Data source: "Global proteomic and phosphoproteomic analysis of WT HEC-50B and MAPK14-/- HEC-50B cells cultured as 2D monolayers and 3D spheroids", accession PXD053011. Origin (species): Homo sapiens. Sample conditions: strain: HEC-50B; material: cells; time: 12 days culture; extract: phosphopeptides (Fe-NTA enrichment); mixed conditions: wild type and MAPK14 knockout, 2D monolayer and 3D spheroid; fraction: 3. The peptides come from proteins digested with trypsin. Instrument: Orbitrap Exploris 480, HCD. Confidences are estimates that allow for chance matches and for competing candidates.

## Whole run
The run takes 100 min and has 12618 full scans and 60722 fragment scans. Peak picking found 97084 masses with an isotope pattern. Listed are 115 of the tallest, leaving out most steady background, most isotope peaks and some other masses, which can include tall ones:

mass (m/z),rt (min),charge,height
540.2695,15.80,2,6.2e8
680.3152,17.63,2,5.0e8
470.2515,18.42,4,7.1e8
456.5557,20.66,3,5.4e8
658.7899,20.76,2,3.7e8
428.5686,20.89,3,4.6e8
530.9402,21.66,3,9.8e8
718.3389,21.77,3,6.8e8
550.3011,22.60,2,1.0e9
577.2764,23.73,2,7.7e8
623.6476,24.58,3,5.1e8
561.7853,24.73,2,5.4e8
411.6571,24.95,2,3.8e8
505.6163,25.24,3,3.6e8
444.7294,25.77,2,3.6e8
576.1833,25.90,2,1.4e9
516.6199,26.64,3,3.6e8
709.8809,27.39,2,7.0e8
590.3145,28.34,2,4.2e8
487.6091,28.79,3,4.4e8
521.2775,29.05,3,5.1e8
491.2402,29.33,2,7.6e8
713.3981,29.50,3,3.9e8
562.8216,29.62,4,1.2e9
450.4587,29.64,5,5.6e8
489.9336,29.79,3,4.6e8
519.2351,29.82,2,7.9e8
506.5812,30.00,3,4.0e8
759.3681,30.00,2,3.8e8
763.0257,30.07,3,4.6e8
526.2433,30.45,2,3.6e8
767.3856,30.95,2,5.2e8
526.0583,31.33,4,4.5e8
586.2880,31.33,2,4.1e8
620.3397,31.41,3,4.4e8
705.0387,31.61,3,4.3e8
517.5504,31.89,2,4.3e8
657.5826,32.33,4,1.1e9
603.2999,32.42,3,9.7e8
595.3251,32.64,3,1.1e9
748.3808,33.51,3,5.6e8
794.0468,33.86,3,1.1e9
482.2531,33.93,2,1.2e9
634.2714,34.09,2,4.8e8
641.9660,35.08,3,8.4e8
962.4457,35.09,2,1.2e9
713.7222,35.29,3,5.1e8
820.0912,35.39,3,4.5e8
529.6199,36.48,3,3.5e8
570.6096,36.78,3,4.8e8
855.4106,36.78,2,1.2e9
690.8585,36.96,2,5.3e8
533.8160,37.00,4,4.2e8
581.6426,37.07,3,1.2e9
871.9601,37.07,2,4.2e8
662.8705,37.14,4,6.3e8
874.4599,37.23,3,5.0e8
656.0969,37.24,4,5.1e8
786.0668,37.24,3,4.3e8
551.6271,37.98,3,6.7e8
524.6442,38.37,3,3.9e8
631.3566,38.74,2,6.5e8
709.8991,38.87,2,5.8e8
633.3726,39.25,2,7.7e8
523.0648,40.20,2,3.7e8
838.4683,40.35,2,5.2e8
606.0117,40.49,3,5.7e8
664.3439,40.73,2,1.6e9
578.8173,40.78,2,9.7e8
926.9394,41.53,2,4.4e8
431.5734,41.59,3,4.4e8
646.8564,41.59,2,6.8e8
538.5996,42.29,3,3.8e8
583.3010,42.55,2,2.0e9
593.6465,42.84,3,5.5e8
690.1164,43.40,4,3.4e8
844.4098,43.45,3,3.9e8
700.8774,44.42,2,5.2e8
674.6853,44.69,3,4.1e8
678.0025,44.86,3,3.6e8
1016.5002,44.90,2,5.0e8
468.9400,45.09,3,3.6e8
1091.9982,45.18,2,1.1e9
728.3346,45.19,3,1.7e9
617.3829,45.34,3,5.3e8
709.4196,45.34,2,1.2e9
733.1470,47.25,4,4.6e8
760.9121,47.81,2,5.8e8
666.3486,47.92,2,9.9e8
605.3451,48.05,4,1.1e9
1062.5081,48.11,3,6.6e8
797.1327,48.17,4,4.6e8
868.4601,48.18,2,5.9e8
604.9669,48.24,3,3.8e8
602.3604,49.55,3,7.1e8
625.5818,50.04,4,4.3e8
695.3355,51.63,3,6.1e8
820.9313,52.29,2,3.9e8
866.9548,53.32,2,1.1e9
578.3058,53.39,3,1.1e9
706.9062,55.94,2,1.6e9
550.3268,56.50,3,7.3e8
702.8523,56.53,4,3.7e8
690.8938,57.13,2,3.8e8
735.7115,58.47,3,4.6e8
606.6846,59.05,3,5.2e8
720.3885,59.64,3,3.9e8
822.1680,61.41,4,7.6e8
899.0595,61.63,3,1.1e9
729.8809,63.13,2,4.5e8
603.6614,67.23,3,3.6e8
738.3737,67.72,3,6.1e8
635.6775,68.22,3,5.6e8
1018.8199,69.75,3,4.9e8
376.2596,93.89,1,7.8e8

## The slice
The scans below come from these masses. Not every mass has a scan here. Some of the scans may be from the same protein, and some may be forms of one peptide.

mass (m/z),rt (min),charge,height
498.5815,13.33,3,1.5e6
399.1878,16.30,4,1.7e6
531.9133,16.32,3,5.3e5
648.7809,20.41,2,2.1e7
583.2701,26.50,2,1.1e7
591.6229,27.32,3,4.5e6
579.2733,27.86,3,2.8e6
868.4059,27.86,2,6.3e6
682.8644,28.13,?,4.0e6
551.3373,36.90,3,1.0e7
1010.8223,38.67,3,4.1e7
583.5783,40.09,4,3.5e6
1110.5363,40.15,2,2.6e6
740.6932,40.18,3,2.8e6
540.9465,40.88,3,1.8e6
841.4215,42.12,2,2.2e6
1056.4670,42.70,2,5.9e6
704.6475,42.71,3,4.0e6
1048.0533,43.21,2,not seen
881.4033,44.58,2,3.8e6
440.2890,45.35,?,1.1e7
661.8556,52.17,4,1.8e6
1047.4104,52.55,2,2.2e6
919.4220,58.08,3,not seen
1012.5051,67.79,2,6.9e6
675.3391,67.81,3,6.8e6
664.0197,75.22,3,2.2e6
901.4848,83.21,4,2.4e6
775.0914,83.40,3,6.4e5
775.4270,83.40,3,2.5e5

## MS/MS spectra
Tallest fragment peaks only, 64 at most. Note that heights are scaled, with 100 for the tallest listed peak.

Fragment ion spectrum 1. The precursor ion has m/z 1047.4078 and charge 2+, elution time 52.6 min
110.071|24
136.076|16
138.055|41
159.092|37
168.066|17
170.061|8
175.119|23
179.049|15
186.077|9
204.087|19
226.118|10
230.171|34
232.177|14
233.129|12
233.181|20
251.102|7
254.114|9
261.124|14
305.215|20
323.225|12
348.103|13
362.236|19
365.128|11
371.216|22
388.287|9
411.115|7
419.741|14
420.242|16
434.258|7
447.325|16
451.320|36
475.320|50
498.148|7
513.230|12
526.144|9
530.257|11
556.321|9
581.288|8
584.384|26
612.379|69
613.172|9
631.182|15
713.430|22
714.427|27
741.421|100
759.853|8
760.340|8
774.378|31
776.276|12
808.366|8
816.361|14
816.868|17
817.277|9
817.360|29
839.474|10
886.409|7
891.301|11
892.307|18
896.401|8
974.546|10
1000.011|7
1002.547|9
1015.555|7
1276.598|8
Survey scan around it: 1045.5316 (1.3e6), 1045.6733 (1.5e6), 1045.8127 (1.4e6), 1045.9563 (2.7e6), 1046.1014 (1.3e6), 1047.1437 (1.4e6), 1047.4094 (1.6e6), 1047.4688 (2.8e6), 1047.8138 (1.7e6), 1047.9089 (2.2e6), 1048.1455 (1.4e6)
Shortlist:
  [+304.2071]-GLHEPYSES[+79.9663]DDDWC[+57.0215], low
  [+304.2071]-GLHEPYS[+79.9663]ESDDDWC[+57.0215], low
The site of the modification is ambiguous.
Marked peaks, assuming the first:
* 110.07 = Imm-H
* 136.08 = Imm-Y
* 159.09 = Imm-W
* 179.05 = y(1)
* 305.22 = whole tag
* 362.24 = b(1)
* 365.13 = y(2)
* 447.33 = a(2)
* 475.32 = b(2)
* 584.38 = a(3)
* 612.38 = b(3)
* 713.43 = a(4)
* 741.42 = b(4)
* 816.36 = b(12)-H3PO4(2+)
* 816.87 = b(12)-H3PO4(2+) isotope

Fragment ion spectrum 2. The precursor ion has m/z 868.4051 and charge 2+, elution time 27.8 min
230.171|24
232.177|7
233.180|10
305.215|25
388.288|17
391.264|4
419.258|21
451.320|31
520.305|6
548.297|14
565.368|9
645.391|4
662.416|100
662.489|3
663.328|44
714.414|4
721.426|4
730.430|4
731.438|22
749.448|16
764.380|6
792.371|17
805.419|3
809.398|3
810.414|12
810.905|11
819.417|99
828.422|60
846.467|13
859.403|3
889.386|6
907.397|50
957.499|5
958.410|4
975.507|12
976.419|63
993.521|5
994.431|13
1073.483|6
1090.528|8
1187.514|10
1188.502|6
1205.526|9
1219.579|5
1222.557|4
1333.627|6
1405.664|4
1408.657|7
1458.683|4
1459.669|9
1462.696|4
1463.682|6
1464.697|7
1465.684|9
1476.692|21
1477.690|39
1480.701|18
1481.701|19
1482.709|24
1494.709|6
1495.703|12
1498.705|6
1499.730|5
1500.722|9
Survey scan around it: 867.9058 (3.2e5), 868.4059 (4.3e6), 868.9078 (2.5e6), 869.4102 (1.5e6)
Shortlist:
  [+304.2071]-NEDEDS[+79.9663]PNK[+304.2071], very high
Marked peaks:
* 305.22 = whole tag
* 391.26 = a(1)
* 419.26 = b(1)
* 451.32 = y(1)
* 520.31 = a(2)
* 548.30 = b(2)
* 565.37 = y(2)
* 645.39 = y(3)-NH3
* 662.42 = y(3)
* 663.33 = b(3)
* 731.44 = y(4)-H3PO4
* 764.38 = a(4)
* 792.37 = b(4)
* 819.42 = prec-H3PO4(2+)
* 846.47 = y(5)-H3PO4
* 859.40 = prec-H2O(2+)
* 889.39 = b(5)-H2O
* 907.40 = b(5)
* 975.51 = y(6)-H3PO4
* 976.42 = b(6)-H3PO4
* 1073.48 = y(6)
* 1090.53 = y(7)-H3PO4
* 1187.51 = b(8)-H3PO4
* 1188.50 = y(7)
* 1219.58 = y(8)-H3PO4

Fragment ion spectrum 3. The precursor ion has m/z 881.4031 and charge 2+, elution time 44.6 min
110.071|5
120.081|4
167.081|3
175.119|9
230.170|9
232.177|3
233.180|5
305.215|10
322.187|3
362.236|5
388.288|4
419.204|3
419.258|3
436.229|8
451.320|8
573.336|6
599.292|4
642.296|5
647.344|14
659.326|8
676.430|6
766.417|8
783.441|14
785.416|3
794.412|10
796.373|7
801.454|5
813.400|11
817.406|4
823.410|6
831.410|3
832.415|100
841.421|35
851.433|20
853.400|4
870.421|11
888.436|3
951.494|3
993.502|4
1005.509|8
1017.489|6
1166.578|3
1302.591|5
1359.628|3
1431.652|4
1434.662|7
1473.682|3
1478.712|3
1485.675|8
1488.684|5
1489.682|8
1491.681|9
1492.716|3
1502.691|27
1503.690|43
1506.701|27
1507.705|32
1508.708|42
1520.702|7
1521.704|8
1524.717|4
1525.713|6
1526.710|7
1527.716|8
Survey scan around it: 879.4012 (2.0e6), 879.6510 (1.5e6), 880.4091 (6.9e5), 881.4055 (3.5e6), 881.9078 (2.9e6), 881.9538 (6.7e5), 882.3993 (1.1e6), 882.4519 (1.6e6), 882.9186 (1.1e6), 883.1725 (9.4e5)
Shortlist:
  [+304.2071]-GGGGNFGPGPGS[+79.9663]NFR, very high
Marked peaks:
* 120.08 = Imm-F
* 175.12 = y(1)
* 305.22 = whole tag
* 322.19 = y(2)
* 362.24 = b(1)
* 419.20 = y(3)-NH3
* 419.26 = b(2)
* 436.23 = y(3)
* 647.34 = b(5)
* 659.33 = y(6)-H3PO4
* 766.42 = a(6)
* 794.41 = b(6)
* 813.40 = y(8)-H3PO4
* 832.42 = prec-H3PO4(2+)
* 851.43 = b(7)
* 870.42 = y(9)-H3PO4
* 1005.51 = b(9)
* 1017.49 = y(10)-H3PO4
* 1302.59 = y(14)-H3PO4

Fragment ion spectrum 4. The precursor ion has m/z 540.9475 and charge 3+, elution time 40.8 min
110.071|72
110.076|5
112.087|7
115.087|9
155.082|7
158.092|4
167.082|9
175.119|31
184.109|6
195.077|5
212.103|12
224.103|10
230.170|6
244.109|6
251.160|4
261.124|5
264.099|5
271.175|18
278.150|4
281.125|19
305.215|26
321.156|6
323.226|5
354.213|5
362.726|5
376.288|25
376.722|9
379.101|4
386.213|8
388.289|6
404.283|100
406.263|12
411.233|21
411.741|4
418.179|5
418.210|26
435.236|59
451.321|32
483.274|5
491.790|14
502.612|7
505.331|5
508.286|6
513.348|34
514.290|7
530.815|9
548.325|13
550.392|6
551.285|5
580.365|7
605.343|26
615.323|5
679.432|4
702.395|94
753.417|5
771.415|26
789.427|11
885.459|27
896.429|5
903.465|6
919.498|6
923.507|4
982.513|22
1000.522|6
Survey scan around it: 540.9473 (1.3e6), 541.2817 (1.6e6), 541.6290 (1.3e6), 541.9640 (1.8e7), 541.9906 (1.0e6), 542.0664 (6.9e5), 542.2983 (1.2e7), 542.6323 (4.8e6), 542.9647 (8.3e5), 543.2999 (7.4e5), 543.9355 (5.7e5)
Shortlist:
  [+304.2071]-VHPNS[+79.9663]PGIPYR, very high
Marked peaks:
* 110.07 = Imm-H
* 112.09 = Imm-R-NH3
* 155.08 = internal PG
* 158.09 = y(1)-NH3
* 175.12 = y(1)
* 184.11 = internal PN-CO
* 212.10 = internal PN
* 261.12 = internal PY
* 271.18 = b(2)(2+)
* 305.22 = whole tag
* 321.16 = y(2)-NH3
* 376.29 = a(1)
* 376.72 = b(4)(2+)
* 379.10 = internal PNS[+79.9663]
* 386.21 = y(7)-H3PO4(2+)
* 404.28 = b(1)
* 411.23 = b(5)-H3PO4(2+)
* 418.21 = y(3)-NH3
* 435.24 = y(3)
* 508.29 = prec-H3PO4(3+)
* 513.35 = a(2)
* 548.33 = y(4)
* 605.34 = y(5)
* 702.40 = y(6)
* 771.42 = y(7)-H3PO4
* 885.46 = y(8)-H3PO4
* 982.51 = y(9)-H3PO4

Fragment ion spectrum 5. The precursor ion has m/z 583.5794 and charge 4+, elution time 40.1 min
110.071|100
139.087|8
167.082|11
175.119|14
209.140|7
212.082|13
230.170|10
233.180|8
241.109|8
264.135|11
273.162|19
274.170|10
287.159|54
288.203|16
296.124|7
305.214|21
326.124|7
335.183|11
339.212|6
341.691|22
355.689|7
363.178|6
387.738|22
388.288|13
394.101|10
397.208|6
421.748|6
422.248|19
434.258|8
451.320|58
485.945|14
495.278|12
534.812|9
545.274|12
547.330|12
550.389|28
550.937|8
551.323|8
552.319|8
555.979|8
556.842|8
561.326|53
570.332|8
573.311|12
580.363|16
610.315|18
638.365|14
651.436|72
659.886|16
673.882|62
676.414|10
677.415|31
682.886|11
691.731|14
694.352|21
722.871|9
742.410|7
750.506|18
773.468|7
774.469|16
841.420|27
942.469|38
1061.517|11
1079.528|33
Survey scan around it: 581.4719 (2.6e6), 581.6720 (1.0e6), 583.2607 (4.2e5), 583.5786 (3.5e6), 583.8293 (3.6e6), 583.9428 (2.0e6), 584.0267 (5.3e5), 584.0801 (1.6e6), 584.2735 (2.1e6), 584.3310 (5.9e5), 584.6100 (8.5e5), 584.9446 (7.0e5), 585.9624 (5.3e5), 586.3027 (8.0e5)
Shortlist:
  [+304.2071]-EES[+79.9663]GK[+304.2071]PGAHVTVK[+304.2071], very high
Marked peaks:
* 110.07 = Imm-H
* 305.21 = whole tag
* 339.21 = y(7)(3+)
* 363.18 = internal PGAH
* 434.26 = b(1)
* 451.32 = y(1)
* 550.39 = y(2)
* 556.84 = y(8)(2+)
* 561.33 = b(5)-H3PO4(2+)
* 610.32 = b(5)(2+)
* 638.37 = b(7)-H3PO4(2+)
* 651.44 = y(3)
* 673.88 = b(8)-H3PO4(2+)
* 722.87 = b(8)(2+)
* 742.41 = b(9)-H3PO4(2+)
* 750.51 = y(4)

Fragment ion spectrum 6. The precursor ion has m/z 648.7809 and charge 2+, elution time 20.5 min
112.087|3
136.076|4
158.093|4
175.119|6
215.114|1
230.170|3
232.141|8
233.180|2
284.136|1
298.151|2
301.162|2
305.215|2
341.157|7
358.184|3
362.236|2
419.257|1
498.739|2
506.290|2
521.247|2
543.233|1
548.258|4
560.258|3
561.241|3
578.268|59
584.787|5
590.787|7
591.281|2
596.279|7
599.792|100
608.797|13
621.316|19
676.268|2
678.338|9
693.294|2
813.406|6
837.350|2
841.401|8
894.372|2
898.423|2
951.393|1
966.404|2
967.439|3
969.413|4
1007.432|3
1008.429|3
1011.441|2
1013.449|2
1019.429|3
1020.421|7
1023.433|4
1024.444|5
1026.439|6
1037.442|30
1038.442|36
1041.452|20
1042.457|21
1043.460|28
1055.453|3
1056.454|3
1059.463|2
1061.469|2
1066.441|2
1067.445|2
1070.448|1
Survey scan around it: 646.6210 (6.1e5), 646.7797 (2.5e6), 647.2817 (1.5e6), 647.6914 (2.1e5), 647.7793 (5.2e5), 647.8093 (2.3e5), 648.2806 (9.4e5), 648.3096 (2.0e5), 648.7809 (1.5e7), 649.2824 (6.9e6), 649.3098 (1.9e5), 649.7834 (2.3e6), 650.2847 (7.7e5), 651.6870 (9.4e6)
Shortlist:
  [+304.2071]-GGSDGYGS[+79.9663]GR, very high
Marked peaks:
* 112.09 = Imm-R-NH3
* 136.08 = Imm-Y
* 158.09 = y(1)-NH3
* 175.12 = y(1)
* 215.11 = y(2)-NH3
* 232.14 = y(2)
* 301.16 = y(3)-H3PO4
* 305.22 = whole tag
* 358.18 = y(4)-H3PO4
* 362.24 = b(1)
* 419.26 = b(2)
* 506.29 = b(3)
* 521.25 = y(5)-H3PO4
* 578.27 = y(6)-H3PO4
* 599.79 = prec-H3PO4(2+)
* 621.32 = b(4)
* 678.34 = b(5)
* 693.29 = y(7)-H3PO4
* 813.41 = a(6)
* 837.35 = y(9)-H3PO4
* 841.40 = b(6)
* 898.42 = b(7)
* 967.44 = b(8)-H3PO4

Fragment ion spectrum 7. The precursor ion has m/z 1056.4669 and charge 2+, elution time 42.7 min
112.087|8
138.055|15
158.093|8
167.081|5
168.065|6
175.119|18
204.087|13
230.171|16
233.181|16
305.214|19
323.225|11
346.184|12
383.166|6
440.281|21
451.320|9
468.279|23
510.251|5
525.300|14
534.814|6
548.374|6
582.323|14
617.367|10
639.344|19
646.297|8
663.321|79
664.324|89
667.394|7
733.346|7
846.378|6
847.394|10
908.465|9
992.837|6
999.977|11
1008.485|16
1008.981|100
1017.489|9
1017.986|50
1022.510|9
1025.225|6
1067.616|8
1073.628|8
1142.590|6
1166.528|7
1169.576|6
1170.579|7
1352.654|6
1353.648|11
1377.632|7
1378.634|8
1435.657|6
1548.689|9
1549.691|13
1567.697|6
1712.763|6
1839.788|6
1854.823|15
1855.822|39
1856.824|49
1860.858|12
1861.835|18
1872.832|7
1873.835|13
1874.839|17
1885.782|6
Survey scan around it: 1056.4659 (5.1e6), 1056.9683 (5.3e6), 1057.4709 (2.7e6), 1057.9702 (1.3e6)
Shortlist:
  [+304.2071]-YGGGPGGGNFGGS[+79.9663]PGYGGGR, high
Marked peaks:
* 112.09 = Imm-R-NH3
* 158.09 = y(1)-NH3
* 175.12 = y(1)
* 305.21 = whole tag
* 346.18 = y(4)
* 383.17 = internal PGGGN
* 440.28 = a(1)
* 468.28 = b(1)
* 525.30 = b(2)
* 582.32 = b(3)
* 639.34 = b(4)
* 646.30 = y(7)-NH3
* 663.32 = y(7)

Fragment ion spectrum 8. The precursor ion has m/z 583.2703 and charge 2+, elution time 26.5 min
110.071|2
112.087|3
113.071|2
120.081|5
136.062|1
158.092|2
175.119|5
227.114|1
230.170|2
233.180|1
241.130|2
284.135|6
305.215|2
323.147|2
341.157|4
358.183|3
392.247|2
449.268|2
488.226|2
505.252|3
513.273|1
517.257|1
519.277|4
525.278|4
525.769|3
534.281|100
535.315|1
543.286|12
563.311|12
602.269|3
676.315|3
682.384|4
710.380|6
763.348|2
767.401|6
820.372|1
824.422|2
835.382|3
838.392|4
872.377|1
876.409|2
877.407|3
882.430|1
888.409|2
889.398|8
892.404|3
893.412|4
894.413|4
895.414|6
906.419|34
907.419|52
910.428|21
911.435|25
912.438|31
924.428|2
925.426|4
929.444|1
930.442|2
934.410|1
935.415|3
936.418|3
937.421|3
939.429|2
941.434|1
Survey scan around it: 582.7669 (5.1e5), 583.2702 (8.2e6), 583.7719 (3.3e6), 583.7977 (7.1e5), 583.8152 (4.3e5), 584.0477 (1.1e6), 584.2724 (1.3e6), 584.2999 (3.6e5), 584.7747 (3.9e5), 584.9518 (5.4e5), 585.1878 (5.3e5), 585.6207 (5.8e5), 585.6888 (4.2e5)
Shortlist:
  [+304.2071]-SGNFGGS[+79.9663]R, very high
Marked peaks:
* 112.09 = Imm-R-NH3
* 120.08 = Imm-F
* 158.09 = y(1)-NH3
* 175.12 = y(1)
* 305.22 = whole tag
* 358.18 = y(4)-H3PO4
* 392.25 = b(1)
* 449.27 = b(2)
* 505.25 = y(5)-H3PO4
* 534.28 = prec-H3PO4(2+)
* 535.32 = a(3)
* 563.31 = b(3)
* 676.32 = y(7)-H3PO4
* 682.38 = a(4)
* 710.38 = b(4)
* 767.40 = b(5)
* 824.42 = b(6)

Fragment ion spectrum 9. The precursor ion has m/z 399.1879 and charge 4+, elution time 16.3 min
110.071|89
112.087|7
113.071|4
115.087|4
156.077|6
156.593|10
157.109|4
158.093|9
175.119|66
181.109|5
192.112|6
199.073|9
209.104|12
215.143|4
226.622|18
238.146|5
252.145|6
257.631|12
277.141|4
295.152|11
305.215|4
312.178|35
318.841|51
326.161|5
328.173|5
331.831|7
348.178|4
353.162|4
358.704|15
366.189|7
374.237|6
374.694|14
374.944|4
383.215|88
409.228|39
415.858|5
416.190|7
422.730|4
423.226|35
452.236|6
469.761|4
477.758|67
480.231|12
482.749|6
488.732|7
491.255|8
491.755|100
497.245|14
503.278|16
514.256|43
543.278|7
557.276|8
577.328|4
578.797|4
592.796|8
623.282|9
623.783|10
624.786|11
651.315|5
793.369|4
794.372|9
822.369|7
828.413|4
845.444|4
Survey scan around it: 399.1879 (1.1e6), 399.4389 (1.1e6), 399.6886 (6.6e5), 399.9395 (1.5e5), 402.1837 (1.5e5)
Shortlist:
  [+304.2071]-S[+79.9663]EGREHMAHR, very high
Marked peaks:
* 110.07 = Imm-H
* 112.09 = Imm-R-NH3
* 156.59 = y(2)(2+)
* 157.11 = y(1)-H2O
* 158.09 = y(1)-NH3
* 175.12 = y(1)
* 181.11 = internal AH-CO
* 192.11 = y(3)(2+)
* 209.10 = internal AH
* 257.63 = y(4)(2+)
* 295.15 = y(2)-NH3
* 305.22 = whole tag
* 312.18 = y(2)
* 326.16 = y(5)(2+)
* 331.83 = y(8)(3+)
* 358.70 = b(4)-H3PO4(2+)
* 366.19 = y(3)-NH3
* 374.69 = prec-H3PO4(4+)
* 374.94 = prec-H3PO4(4+) isotope
* 383.22 = y(3)
* 423.23 = b(5)-H3PO4(2+)
* 480.23 = internal GREH
* 488.73 = y(8)-NH3(2+)
* 491.76 = b(6)-H3PO4(2+)
* 497.25 = y(8)(2+)
* 503.28 = b(2)-H3PO4
* 514.26 = y(4)
* 557.28 = b(7)-H3PO4(2+)
* 592.80 = b(8)-H3PO4(2+)
* 651.32 = y(5)
* 845.44 = b(5)-H3PO4

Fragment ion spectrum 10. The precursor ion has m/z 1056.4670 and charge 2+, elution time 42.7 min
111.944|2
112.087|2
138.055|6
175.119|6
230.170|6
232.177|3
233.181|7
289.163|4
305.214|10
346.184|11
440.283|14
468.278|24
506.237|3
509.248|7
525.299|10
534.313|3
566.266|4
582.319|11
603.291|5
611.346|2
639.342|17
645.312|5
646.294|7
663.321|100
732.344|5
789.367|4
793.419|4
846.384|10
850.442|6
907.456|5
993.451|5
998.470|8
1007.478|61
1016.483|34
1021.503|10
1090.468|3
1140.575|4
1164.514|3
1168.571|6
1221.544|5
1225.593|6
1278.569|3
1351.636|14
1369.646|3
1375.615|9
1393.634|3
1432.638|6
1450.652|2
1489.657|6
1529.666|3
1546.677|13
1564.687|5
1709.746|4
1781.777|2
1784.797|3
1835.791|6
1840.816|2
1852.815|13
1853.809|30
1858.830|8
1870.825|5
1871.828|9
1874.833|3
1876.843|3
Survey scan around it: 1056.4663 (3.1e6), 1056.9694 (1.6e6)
The same precursor as scan 7 and at about the same time. The peaks in common include that scan's b(1), b(2), b(3), b(4), y(1), y(4) and y(7).
Shortlist:
  [+304.2071]-YGGGPGGGNFGGS[+79.9663]PGYGGGR, very high
Marked peaks:
* 112.09 = Imm-R-NH3
* 175.12 = y(1)
* 289.16 = y(3)
* 305.21 = whole tag
* 346.18 = y(4)
* 440.28 = a(1)
* 468.28 = b(1)
* 509.25 = y(5)
* 525.30 = b(2)
* 566.27 = y(6)
* 582.32 = b(3)
* 611.35 = a(4)
* 639.34 = b(4)
* 646.29 = y(7)-NH3
* 663.32 = y(7)
* 732.34 = y(8)-H3PO4
* 789.37 = y(9)-H3PO4
* 793.42 = b(6)
* 846.38 = y(10)-H3PO4
* 850.44 = b(7)
* 907.46 = b(8)
* 993.45 = y(11)-H3PO4
* 1007.48 = prec-H3PO4(2+)
* 1021.50 = b(9)
* 1140.58 = a(10)
* 1164.51 = y(13)-H3PO4
* 1168.57 = b(10)
* 1221.54 = y(14)-H3PO4
* 1225.59 = b(11)
* 1278.57 = y(15)-H3PO4
* 1351.64 = b(13)-H3PO4
* 1375.62 = y(16)-H3PO4
* 1432.64 = y(17)-H3PO4
* 1489.66 = y(18)-H3PO4
* 1546.68 = b(14)

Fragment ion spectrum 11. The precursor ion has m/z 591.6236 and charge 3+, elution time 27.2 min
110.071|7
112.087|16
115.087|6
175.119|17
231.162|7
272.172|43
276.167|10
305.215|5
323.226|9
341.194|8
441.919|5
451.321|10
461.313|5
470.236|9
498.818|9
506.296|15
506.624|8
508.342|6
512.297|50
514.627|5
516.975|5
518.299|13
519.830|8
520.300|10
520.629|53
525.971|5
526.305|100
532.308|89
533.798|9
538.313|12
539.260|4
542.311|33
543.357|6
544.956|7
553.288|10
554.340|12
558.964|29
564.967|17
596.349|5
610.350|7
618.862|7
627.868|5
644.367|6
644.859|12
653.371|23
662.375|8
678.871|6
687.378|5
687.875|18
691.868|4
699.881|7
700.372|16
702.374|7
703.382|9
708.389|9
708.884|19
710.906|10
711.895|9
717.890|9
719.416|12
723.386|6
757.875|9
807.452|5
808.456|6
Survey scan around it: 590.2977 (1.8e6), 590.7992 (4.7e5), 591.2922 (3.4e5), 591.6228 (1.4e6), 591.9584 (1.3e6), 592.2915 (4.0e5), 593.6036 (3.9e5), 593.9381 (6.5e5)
Shortlist:
  [+304.2071]-RVPGPARS[+79.9663]ES[+79.9663]PR, high
Marked peaks:
* 112.09 = Imm-R-NH3
* 175.12 = y(1)
* 231.16 = b(1)(2+)
* 272.17 = y(2)
* 305.22 = whole tag
* 341.19 = y(3)-H3PO4
* 461.31 = b(1)
* 470.24 = y(4)-H3PO4
* 519.83 = b(7)(2+)
* 543.36 = b(2)-NH3
* 554.34 = b(8)-H3PO4(2+)
* 558.96 = prec-H3PO4(3+)
* 618.86 = b(9)-H3PO4(2+)

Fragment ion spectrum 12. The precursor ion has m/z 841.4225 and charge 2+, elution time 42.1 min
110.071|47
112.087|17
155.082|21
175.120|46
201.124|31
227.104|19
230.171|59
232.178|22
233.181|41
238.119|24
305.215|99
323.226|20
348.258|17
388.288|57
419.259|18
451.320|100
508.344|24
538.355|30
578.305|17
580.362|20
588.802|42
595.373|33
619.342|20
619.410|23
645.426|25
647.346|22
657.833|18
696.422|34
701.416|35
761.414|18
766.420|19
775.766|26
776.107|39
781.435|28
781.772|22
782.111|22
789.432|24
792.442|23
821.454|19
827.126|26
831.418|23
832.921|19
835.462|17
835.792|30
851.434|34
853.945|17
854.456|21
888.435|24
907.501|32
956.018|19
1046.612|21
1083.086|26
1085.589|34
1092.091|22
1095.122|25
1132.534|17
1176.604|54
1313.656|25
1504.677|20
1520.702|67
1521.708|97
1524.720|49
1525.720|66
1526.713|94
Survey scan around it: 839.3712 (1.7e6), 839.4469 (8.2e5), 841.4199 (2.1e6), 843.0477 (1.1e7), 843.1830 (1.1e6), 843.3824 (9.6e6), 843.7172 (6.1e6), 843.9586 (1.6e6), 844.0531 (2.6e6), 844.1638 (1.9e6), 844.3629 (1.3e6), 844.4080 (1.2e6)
Compared with scan 3, this peptide measures about 79.96 Da lighter. Recurring here: scan 3's b(2), b(5), b(7) and y(1).
Shortlist:
  [+304.2071]-GGGGNFGPGPGSNFR, high
Marked peaks:
* 112.09 = Imm-R-NH3
* 175.12 = y(1)
* 305.22 = whole tag
* 419.26 = b(2)
* 647.35 = b(5)
* 831.42 = y(8)
* 851.43 = b(7)
* 888.44 = y(9)

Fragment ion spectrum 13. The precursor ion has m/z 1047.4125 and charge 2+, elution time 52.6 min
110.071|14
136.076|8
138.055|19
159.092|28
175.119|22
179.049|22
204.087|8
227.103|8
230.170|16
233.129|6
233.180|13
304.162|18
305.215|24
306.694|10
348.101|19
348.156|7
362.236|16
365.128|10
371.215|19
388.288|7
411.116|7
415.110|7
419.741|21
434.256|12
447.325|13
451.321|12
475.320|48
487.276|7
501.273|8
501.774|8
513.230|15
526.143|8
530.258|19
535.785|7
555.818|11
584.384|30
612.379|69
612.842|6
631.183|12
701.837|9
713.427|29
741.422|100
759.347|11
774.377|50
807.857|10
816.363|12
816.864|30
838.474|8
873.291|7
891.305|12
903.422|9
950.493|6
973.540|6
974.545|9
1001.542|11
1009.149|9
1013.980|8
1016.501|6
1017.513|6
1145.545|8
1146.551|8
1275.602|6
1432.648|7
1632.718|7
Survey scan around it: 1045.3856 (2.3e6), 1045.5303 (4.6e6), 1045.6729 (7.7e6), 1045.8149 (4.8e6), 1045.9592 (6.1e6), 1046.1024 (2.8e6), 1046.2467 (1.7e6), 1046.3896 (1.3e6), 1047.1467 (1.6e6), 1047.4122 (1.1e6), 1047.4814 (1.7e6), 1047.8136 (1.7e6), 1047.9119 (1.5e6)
Shortlist:
  [+304.2071]-GLHEPYS[+79.9663]ESDDDWC[+57.0215], moderate
  [+304.2071]-GLHEPYSES[+79.9663]DDDWC[+57.0215], very low
The site of the modification is ambiguous.
Marked peaks, assuming the first:
* 110.07 = Imm-H
* 136.08 = Imm-Y
* 159.09 = Imm-W
* 179.05 = y(1)
* 305.22 = whole tag
* 362.24 = b(1)
* 365.13 = y(2)
* 447.33 = a(2)
* 475.32 = b(2)
* 535.79 = b(7)-H3PO4(2+)
* 584.38 = a(3)
* 612.38 = b(3)
* 713.43 = a(4)
* 741.42 = b(4)
* 816.36 = b(12)-H3PO4(2+)
* 838.47 = b(5)
* 973.54 = a(6)
* 1001.54 = b(6)

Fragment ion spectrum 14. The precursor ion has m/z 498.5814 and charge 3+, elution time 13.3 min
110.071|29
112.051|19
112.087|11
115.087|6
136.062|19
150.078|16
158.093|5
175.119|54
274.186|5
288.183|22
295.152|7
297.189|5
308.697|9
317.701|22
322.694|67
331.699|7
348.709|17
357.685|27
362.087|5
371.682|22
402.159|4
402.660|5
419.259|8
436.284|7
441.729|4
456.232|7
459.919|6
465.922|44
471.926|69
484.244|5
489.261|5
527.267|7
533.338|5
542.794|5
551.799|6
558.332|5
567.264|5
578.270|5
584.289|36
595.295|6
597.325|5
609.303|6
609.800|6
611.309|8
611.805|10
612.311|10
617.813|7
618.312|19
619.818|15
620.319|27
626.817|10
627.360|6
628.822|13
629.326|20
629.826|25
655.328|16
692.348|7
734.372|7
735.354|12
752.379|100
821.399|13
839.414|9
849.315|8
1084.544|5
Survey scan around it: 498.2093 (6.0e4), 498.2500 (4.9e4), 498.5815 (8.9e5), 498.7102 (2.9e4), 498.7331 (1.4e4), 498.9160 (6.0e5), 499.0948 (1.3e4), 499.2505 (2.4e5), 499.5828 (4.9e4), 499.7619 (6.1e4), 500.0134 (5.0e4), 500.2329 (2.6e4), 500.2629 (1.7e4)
Shortlist:
  [+304.2071]-GGRS[+79.9663]PAGASGHR, very high
Marked peaks:
* 110.07 = Imm-H
* 112.09 = Imm-R-NH3
* 158.09 = y(1)-NH3
* 175.12 = y(1)
* 288.18 = b(3)(2+)
* 295.15 = y(2)-NH3
* 322.69 = b(4)-H3PO4(2+)
* 371.68 = b(4)(2+)
* 419.26 = b(2)
* 456.23 = y(4)
* 465.92 = prec-H3PO4(3+)
* 527.27 = y(5)
* 542.79 = b(10)-H3PO4(2+)
* 558.33 = b(3)-NH3
* 567.26 = y(6)-NH3
* 584.29 = y(6)
* 655.33 = y(7)
* 734.37 = y(8)-H2O
* 735.35 = y(8)-NH3
* 752.38 = y(8)
* 821.40 = b(5)-H2O
* 839.41 = b(5)

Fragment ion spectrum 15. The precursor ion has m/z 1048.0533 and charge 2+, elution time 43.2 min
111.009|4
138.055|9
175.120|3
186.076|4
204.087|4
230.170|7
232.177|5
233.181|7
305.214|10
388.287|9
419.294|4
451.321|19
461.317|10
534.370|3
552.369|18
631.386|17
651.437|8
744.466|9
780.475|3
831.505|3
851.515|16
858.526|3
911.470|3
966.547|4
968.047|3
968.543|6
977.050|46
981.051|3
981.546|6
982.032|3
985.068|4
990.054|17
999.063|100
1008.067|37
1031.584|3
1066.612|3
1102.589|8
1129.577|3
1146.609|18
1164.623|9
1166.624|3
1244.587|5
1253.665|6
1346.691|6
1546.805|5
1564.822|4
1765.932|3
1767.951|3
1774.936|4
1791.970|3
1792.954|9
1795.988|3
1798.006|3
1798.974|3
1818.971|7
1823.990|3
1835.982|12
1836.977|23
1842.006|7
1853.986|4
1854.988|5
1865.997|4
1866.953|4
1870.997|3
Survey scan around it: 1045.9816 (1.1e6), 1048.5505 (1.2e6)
Shortlist:
  [+304.2071]-RTS[+79.9663]LSAEDAEVTK[+304.2071], moderate
  [+304.2071]-RT[+79.9663]SLSAEDAEVTK[+304.2071], very low
The site of the modification is ambiguous.
Marked peaks, assuming the first:
* 305.21 = whole tag
* 451.32 = y(1)
* 461.32 = b(1)
* 534.37 = a(2)
* 552.37 = y(2)
* 631.39 = b(3)-H3PO4
* 651.44 = y(3)
* 744.47 = b(4)-H3PO4
* 780.48 = y(4)
* 831.51 = b(5)-H3PO4
* 851.52 = y(5)
* 911.47 = b(5)-H2O
* 966.55 = y(6)
* 999.06 = prec-H3PO4(2+)
* 1031.58 = b(7)-H3PO4
* 1146.61 = b(8)-H3PO4
* 1166.62 = y(8)
* 1244.59 = b(8)
* 1253.67 = y(9)
* 1346.69 = b(10)-H3PO4
* 1546.81 = b(12)-H3PO4

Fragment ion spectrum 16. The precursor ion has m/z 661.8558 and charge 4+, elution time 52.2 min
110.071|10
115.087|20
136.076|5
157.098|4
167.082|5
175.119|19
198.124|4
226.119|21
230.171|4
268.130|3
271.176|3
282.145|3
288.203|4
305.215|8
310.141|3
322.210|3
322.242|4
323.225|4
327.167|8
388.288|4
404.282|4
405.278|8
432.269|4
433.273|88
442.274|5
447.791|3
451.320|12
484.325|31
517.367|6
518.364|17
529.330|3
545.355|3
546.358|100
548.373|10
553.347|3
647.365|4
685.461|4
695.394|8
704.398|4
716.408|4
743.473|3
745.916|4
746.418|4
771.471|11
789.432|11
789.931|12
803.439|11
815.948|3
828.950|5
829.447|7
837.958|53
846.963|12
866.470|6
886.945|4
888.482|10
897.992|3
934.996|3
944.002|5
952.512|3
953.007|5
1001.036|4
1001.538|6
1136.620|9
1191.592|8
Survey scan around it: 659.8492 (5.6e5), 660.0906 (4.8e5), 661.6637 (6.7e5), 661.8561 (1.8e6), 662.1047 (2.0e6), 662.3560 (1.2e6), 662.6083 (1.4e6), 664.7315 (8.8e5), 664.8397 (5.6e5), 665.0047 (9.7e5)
Shortlist:
  [+304.2071]-QLPQTPSTPRPHVSYS[+79.9663]PVIR, high
Marked peaks:
* 110.07 = Imm-H
* 136.08 = Imm-Y
* 175.12 = y(1)
* 198.12 = internal PQ-CO
* 226.12 = internal PQ
* 271.18 = y(2)-NH3
* 288.20 = y(2)
* 305.22 = whole tag
* 327.17 = internal PQT
* 405.28 = a(1)
* 433.27 = b(1)
* 484.33 = y(4)
* 518.36 = a(2)
* 529.33 = b(2)-NH3
* 546.36 = b(2)
* 553.35 = y(5)-H3PO4
* 695.39 = y(12)-H3PO4(2+)
* 716.41 = y(6)-H3PO4
* 743.47 = a(4)
* 745.92 = b(11)-NH3(2+)
* 746.42 = b(11)-NH3(2+) isotope
* 771.47 = b(4)
* 789.43 = y(14)-H3PO4(2+)
* 789.93 = y(14)-H3PO4(2+) isotope
* 803.44 = y(7)-H3PO4
* 837.96 = y(15)-H3PO4(2+)
* 886.95 = y(15)(2+)
* 888.48 = y(16)-H3PO4(2+)
* 952.51 = y(17)-H3PO4(2+)
* 953.01 = y(17)-H3PO4(2+) isotope
* 1001.04 = y(18)-H3PO4(2+)
* 1001.54 = y(18)-H3PO4(2+) isotope
* 1136.62 = y(10)-H3PO4

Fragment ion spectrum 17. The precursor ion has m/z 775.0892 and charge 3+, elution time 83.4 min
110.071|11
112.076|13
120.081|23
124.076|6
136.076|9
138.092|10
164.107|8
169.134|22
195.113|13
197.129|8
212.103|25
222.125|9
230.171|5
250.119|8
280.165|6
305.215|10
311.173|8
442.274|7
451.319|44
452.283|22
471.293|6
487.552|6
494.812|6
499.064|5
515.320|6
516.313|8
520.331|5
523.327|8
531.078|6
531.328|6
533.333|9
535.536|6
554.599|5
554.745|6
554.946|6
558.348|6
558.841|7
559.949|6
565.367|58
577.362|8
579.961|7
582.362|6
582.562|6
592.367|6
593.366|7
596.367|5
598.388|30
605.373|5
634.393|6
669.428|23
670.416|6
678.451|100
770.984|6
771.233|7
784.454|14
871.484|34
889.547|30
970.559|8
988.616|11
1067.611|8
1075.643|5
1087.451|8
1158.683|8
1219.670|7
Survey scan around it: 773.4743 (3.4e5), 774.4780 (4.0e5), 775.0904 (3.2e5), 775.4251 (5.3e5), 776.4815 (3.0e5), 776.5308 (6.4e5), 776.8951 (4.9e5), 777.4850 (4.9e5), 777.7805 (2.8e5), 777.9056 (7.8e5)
Shortlist:
  [+304.2071]-FILPNVST[+79.9663]PVSDAFK[+304.2071], high
  [+304.2071]-FILPNVS[+79.9663]TPVSDAFK[+304.2071], very low
The site of the modification is ambiguous.
Marked peaks, assuming the first:
* 120.08 = Imm-F
* 169.13 = internal PV-CO
* 197.13 = internal PV
* 212.10 = internal PN
* 305.22 = whole tag
* 311.17 = internal PNV
* 451.32 = y(1)
* 452.28 = b(1)
* 565.37 = b(2)
* 598.39 = y(2)
* 669.43 = y(3)
* 678.45 = b(3)
* 784.45 = y(4)
* 871.48 = y(5)
* 889.55 = b(5)
* 970.56 = y(6)
* 988.62 = b(6)
* 1067.61 = y(7)
* 1075.64 = b(7)
* 1158.68 = b(8)-H3PO4

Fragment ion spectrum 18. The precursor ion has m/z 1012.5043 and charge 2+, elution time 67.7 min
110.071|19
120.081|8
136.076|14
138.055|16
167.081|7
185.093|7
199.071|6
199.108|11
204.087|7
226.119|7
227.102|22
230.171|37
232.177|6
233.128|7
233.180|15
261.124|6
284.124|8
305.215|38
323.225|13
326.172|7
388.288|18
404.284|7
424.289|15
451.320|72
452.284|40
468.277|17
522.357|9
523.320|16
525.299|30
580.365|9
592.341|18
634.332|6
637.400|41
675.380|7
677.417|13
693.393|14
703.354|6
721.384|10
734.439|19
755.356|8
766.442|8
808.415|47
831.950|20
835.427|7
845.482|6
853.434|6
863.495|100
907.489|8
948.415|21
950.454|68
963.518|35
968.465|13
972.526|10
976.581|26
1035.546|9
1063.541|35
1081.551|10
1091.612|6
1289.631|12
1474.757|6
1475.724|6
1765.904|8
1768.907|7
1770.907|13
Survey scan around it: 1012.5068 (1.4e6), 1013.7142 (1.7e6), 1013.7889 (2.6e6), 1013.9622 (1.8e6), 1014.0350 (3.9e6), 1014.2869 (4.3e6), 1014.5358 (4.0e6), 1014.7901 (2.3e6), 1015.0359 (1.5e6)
Shortlist:
  [+304.2071]-FAS[+79.9663]ENDLPEWK[+304.2071], very high
Marked peaks:
* 120.08 = Imm-F
* 199.11 = internal PE-CO
* 227.10 = internal PE
* 305.22 = whole tag
* 326.17 = internal DLP
* 424.29 = a(1)
* 451.32 = y(1)
* 452.28 = b(1)
* 523.32 = b(2)
* 592.34 = b(3)-H3PO4
* 637.40 = y(2)
* 721.38 = b(4)-H3PO4
* 766.44 = y(3)
* 835.43 = b(5)-H3PO4
* 845.48 = y(4)-H2O
* 863.50 = y(4)
* 950.45 = b(6)-H3PO4
* 963.52 = prec-H3PO4(2+)
* 976.58 = y(5)
* 1063.54 = b(7)-H3PO4
* 1091.61 = y(6)
* 1289.63 = b(9)-H3PO4
* 1474.76 = y(10)-H3PO4
* 1475.72 = b(10)-H3PO4

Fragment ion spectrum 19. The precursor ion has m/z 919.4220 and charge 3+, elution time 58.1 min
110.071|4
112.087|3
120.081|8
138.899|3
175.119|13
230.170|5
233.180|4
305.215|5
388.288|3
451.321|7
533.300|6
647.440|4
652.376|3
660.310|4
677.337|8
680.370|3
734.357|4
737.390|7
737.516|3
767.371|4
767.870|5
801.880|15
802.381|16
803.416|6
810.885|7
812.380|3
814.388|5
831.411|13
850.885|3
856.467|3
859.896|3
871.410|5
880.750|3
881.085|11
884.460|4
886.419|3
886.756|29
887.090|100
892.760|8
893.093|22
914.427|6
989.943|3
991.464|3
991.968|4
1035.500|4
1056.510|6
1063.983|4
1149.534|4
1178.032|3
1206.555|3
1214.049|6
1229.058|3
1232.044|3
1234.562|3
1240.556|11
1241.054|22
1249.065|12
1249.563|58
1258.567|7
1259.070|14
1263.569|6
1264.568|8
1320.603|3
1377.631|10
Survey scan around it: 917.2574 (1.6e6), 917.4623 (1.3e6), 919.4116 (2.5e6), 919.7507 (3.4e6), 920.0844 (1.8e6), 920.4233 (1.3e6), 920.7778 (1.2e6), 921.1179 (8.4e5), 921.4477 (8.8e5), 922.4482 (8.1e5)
Shortlist:
  [+304.2071]-GGNFGFGDS[+79.9663]RGGGGNFGPGPGSNFR, high
Marked peaks:
* 112.09 = Imm-R-NH3
* 120.08 = Imm-F
* 175.12 = y(1)
* 305.22 = whole tag
* 533.30 = b(3)
* 652.38 = a(4)
* 660.31 = y(6)-NH3
* 677.34 = y(6)
* 680.37 = b(4)
* 734.36 = y(7)
* 737.39 = b(5)
* 767.37 = y(16)(2+)
* 767.87 = y(16)(2+) isotope
* 801.88 = y(17)-H3PO4(2+)
* 802.38 = y(17)-H3PO4(2+) isotope
* 812.38 = b(15)-H3PO4(2+)
* 814.39 = y(8)-NH3
* 831.41 = y(8)
* 856.47 = a(6)
* 871.41 = y(9)-NH3
* 884.46 = b(6)
* 886.76 = prec-H3PO4(3+)
* 914.43 = b(17)-H3PO4(2+)
* 989.94 = y(21)-H3PO4(2+)
* 991.46 = b(19)-H3PO4(2+)
* 991.97 = b(19)-H3PO4(2+) isotope
* 1035.50 = y(10)
* 1056.51 = b(8)
* 1149.53 = y(11)
* 1206.56 = y(12)
* 1320.60 = y(14)
* 1377.63 = y(15)

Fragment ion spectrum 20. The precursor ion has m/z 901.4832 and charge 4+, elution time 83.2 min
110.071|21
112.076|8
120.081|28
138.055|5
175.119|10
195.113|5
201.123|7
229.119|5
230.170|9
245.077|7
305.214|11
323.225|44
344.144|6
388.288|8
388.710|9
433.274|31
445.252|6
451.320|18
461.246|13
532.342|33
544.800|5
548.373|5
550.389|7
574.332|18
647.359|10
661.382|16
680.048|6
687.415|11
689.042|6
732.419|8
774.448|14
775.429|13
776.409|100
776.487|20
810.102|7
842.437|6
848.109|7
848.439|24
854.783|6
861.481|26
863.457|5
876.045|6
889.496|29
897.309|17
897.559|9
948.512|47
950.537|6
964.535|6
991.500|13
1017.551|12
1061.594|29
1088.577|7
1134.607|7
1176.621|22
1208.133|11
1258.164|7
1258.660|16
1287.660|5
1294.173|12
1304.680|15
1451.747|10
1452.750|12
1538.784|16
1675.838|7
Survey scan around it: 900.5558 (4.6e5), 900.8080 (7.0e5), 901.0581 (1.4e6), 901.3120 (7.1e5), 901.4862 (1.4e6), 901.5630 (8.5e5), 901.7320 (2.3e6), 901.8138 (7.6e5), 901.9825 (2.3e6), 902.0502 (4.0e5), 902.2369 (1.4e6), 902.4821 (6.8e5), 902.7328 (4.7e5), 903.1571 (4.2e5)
Shortlist:
  [+304.2071]-NIDQSEFEGFSFVNSEFLK[+304.2071]PEVK[+304.2071], high
Marked peaks:
* 120.08 = Imm-F
* 305.21 = whole tag
* 451.32 = y(1)
* 532.34 = b(2)
* 550.39 = y(2)
* 775.43 = b(4)
* 776.49 = y(4)
* 991.50 = b(6)

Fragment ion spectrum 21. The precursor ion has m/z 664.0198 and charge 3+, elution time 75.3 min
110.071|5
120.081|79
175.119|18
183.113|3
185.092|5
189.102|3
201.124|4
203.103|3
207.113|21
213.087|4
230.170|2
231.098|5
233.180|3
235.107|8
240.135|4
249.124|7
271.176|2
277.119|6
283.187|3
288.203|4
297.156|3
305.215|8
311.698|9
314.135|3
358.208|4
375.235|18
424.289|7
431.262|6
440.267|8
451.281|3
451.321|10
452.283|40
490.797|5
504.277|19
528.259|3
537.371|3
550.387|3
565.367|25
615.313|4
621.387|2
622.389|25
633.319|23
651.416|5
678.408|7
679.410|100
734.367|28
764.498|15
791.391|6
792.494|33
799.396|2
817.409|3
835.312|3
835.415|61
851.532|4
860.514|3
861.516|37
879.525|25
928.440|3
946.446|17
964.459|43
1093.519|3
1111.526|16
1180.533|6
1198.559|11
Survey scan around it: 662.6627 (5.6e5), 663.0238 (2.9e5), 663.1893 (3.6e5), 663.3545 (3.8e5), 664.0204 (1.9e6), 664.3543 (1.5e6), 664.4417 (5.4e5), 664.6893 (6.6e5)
Shortlist:
  [+304.2071]-FIGGLSFETTEESLR, very high
Marked peaks:
* 120.08 = Imm-F
* 175.12 = y(1)
* 183.11 = internal LS-H2O
* 185.09 = internal TT-H2O
* 201.12 = internal LS
* 203.10 = internal TT
* 207.11 = internal SF-CO
* 213.09 = internal ET-H2O
* 231.10 = internal ET
* 235.11 = internal SF
* 249.12 = internal FE-CO
* 271.18 = y(2)-NH3
* 277.12 = internal FE
* 288.20 = y(2)
* 305.22 = whole tag
* 358.21 = y(3)-NH3
* 375.24 = y(3)
* 424.29 = a(1)
* 452.28 = b(1)
* 504.28 = y(4)
* 537.37 = a(2)
* 565.37 = b(2)
* 615.31 = y(5)-H2O
* 622.39 = b(3)
* 633.32 = y(5)
* 651.42 = a(4)
* 679.41 = b(4)
* 734.37 = y(6)
* 764.50 = a(5)
* 792.49 = b(5)
* 817.41 = y(7)-H2O
* 835.42 = y(7)
* 851.53 = a(6)
* 861.52 = b(6)-H2O
* 879.53 = b(6)
* 946.45 = y(8)-H2O
* 964.46 = y(8)
* 1093.52 = y(9)-H2O
* 1111.53 = y(9)
* 1198.56 = y(10)

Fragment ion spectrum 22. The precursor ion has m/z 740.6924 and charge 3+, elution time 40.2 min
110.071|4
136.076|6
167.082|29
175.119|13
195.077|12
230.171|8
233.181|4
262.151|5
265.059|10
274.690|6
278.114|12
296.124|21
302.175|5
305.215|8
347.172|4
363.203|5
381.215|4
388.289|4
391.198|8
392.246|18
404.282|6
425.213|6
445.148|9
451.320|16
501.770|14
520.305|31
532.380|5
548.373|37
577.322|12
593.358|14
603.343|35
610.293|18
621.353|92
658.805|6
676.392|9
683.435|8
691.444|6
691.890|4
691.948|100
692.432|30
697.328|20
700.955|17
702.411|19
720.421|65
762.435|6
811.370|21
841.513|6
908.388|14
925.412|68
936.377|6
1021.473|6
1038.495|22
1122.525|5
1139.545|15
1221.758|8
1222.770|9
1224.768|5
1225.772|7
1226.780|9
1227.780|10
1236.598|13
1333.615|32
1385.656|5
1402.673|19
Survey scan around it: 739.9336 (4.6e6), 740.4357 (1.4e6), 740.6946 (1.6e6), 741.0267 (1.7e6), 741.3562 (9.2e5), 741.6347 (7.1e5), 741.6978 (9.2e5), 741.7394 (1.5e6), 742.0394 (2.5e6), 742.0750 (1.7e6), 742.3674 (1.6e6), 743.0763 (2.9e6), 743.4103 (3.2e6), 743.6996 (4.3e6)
Shortlist:
  [+304.2071]-SQTVPS[+79.9663]PTINNSGQYSR, very high
Marked peaks:
* 136.08 = Imm-Y
* 175.12 = y(1)
* 262.15 = y(2)
* 265.06 = internal PS[+79.9663]
* 305.22 = whole tag
* 392.25 = b(1)
* 425.21 = y(3)
* 520.31 = b(2)
* 593.36 = a(3)
* 603.34 = b(3)-H2O
* 610.29 = y(5)
* 621.35 = b(3)
* 697.33 = y(6)
* 702.41 = b(4)-H2O
* 720.42 = b(4)
* 811.37 = y(7)
* 908.39 = y(8)-NH3
* 925.41 = y(8)
* 1021.47 = y(9)-NH3
* 1038.50 = y(9)
* 1122.53 = y(10)-NH3
* 1139.55 = y(10)
* 1236.60 = y(11)
* 1402.67 = y(13)-H3PO4

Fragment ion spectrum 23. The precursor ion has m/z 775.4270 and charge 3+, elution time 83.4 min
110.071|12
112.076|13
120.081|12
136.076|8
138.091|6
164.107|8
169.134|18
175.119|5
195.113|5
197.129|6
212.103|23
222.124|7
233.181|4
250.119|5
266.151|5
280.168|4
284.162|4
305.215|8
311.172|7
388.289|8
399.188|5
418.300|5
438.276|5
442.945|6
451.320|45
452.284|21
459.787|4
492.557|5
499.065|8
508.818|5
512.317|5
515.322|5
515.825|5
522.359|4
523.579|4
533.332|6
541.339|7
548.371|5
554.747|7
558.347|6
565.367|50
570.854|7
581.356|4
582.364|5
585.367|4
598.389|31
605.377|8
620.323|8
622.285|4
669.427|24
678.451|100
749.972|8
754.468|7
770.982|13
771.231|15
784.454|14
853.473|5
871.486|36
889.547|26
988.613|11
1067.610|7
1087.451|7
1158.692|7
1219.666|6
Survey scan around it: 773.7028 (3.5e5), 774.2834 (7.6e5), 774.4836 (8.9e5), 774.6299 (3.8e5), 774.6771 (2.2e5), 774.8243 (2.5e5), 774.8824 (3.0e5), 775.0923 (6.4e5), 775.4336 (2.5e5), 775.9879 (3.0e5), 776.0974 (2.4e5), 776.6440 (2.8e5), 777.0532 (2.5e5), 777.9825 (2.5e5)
Shortlist:
  [+304.2071]-FILPNVST[+79.9663]PVSDAFK[+304.2071] as its M+1 isotope, moderate
  [+304.2071]-FILPNVS[+79.9663]TPVSDAFK[+304.2071] as its M+1 isotope, very low
The site of the modification is ambiguous.
Marked peaks, assuming the first:
* 120.08 = Imm-F
* 169.13 = internal PV-CO
* 197.13 = internal PV
* 212.10 = internal PN
* 266.15 = internal PVS-H2O
* 284.16 = internal PVS
* 305.22 = whole tag
* 311.17 = internal PNV
* 399.19 = internal PVSD
* 451.32 = y(1)
* 452.28 = b(1)
* 565.37 = b(2)
* 598.39 = y(2)
* 669.43 = y(3)
* 678.45 = b(3)
* 784.45 = y(4)
* 853.47 = y(5)-H2O
* 871.49 = y(5)
* 889.55 = b(5)
* 988.61 = b(6)
* 1067.61 = y(7)
* 1158.69 = b(8)-H3PO4

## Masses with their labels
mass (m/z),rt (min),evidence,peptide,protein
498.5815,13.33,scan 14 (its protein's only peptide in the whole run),[+304.2071]-GGRS[+79.9663]PAGASGHR,HABP4 (rests on one peptide)
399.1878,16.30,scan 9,[+304.2071]-S[+79.9663]EGREHMAHR,CACNA1A
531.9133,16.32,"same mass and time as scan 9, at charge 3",[+304.2071]-S[+79.9663]EGREHMAHR,CACNA1A
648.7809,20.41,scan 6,[+304.2071]-GGSDGYGS[+79.9663]GR,HNRNPA2B1
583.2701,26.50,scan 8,[+304.2071]-SGNFGGS[+79.9663]R,HNRNPA2B1
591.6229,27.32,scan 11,[+304.2071]-RVPGPARS[+79.9663]ES[+79.9663]PR,CACNA1A
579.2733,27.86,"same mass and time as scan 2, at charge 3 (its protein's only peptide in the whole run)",[+304.2071]-NEDEDS[+79.9663]PNK[+304.2071],RPL31 (rests on one peptide)
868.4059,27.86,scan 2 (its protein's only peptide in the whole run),[+304.2071]-NEDEDS[+79.9663]PNK[+304.2071],RPL31 (rests on one peptide)
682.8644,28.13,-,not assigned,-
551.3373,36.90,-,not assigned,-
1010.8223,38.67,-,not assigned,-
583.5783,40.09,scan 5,[+304.2071]-EES[+79.9663]GK[+304.2071]PGAHVTVK[+304.2071],HNRNPA2B1
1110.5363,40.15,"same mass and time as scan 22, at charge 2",[+304.2071]-SQTVPS[+79.9663]PTINNSGQYSR,CHD7
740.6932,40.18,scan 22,[+304.2071]-SQTVPS[+79.9663]PTINNSGQYSR,CHD7
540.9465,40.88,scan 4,[+304.2071]-VHPNS[+79.9663]PGIPYR,HDAC7
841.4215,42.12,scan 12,[+304.2071]-GGGGNFGPGPGSNFR,HNRNPA2B1
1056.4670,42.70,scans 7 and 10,[+304.2071]-YGGGPGGGNFGGS[+79.9663]PGYGGGR,HNRNPA2B1
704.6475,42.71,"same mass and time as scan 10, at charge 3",[+304.2071]-YGGGPGGGNFGGS[+79.9663]PGYGGGR,HNRNPA2B1
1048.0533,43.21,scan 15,[+304.2071]-RTS[+79.9663]LSAEDAEVTK[+304.2071] (site uncertain),CHD7
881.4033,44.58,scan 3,[+304.2071]-GGGGNFGPGPGS[+79.9663]NFR,HNRNPA2B1
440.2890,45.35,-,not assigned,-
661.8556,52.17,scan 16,[+304.2071]-QLPQTPSTPRPHVSYS[+79.9663]PVIR,CACNA1A
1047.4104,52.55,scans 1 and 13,[+304.2071]-GLHEPYS[+79.9663]ESDDDWC[+57.0215] (site uncertain),CACNA1A
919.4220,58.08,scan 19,[+304.2071]-GGNFGFGDS[+79.9663]RGGGGNFGPGPGSNFR,HNRNPA2B1
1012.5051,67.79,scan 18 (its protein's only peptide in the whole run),[+304.2071]-FAS[+79.9663]ENDLPEWK[+304.2071],RANBP1 (rests on one peptide)
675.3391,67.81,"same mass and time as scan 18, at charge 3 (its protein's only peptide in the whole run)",[+304.2071]-FAS[+79.9663]ENDLPEWK[+304.2071],RANBP1 (rests on one peptide)
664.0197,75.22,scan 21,[+304.2071]-FIGGLSFETTEESLR,HNRNPA2B1
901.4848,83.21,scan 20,[+304.2071]-NIDQSEFEGFSFVNSEFLK[+304.2071]PEVK[+304.2071],PRKCB
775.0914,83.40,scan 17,[+304.2071]-FILPNVST[+79.9663]PVSDAFK[+304.2071] (site uncertain),CHD7
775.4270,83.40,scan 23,[+304.2071]-FILPNVST[+79.9663]PVSDAFK[+304.2071] as its M+1 isotope (site uncertain),CHD7

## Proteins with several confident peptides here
- Scans 1, 9, 11, 13 and 16: 4 peptides of Voltage-dependent P/Q-type calcium channel subunit alpha-1A (CACNA1A, O00555). These scans cover residues 2250-2259, 2285-2304, 2370-2381 and 2493-2506 of its 2506 residues.
- Scans 3, 5, 6, 7, 8, 10, 12, 19 and 21: 7 peptides of Heterogeneous nuclear ribonucleoproteins A2/B1 (HNRNPA2B1, P22626). These scans cover residues 24-38, 100-112, 204-238, 247-266 and 318-325 of its 353 residues.
- Scans 15, 17, 22 and 23: 3 peptides of Chromodomain-helicase-DNA-binding protein 7 (CHD7, Q9P2D1). These scans cover residues 296-312, 2465-2479 and 2531-2543 of its 2997 residues.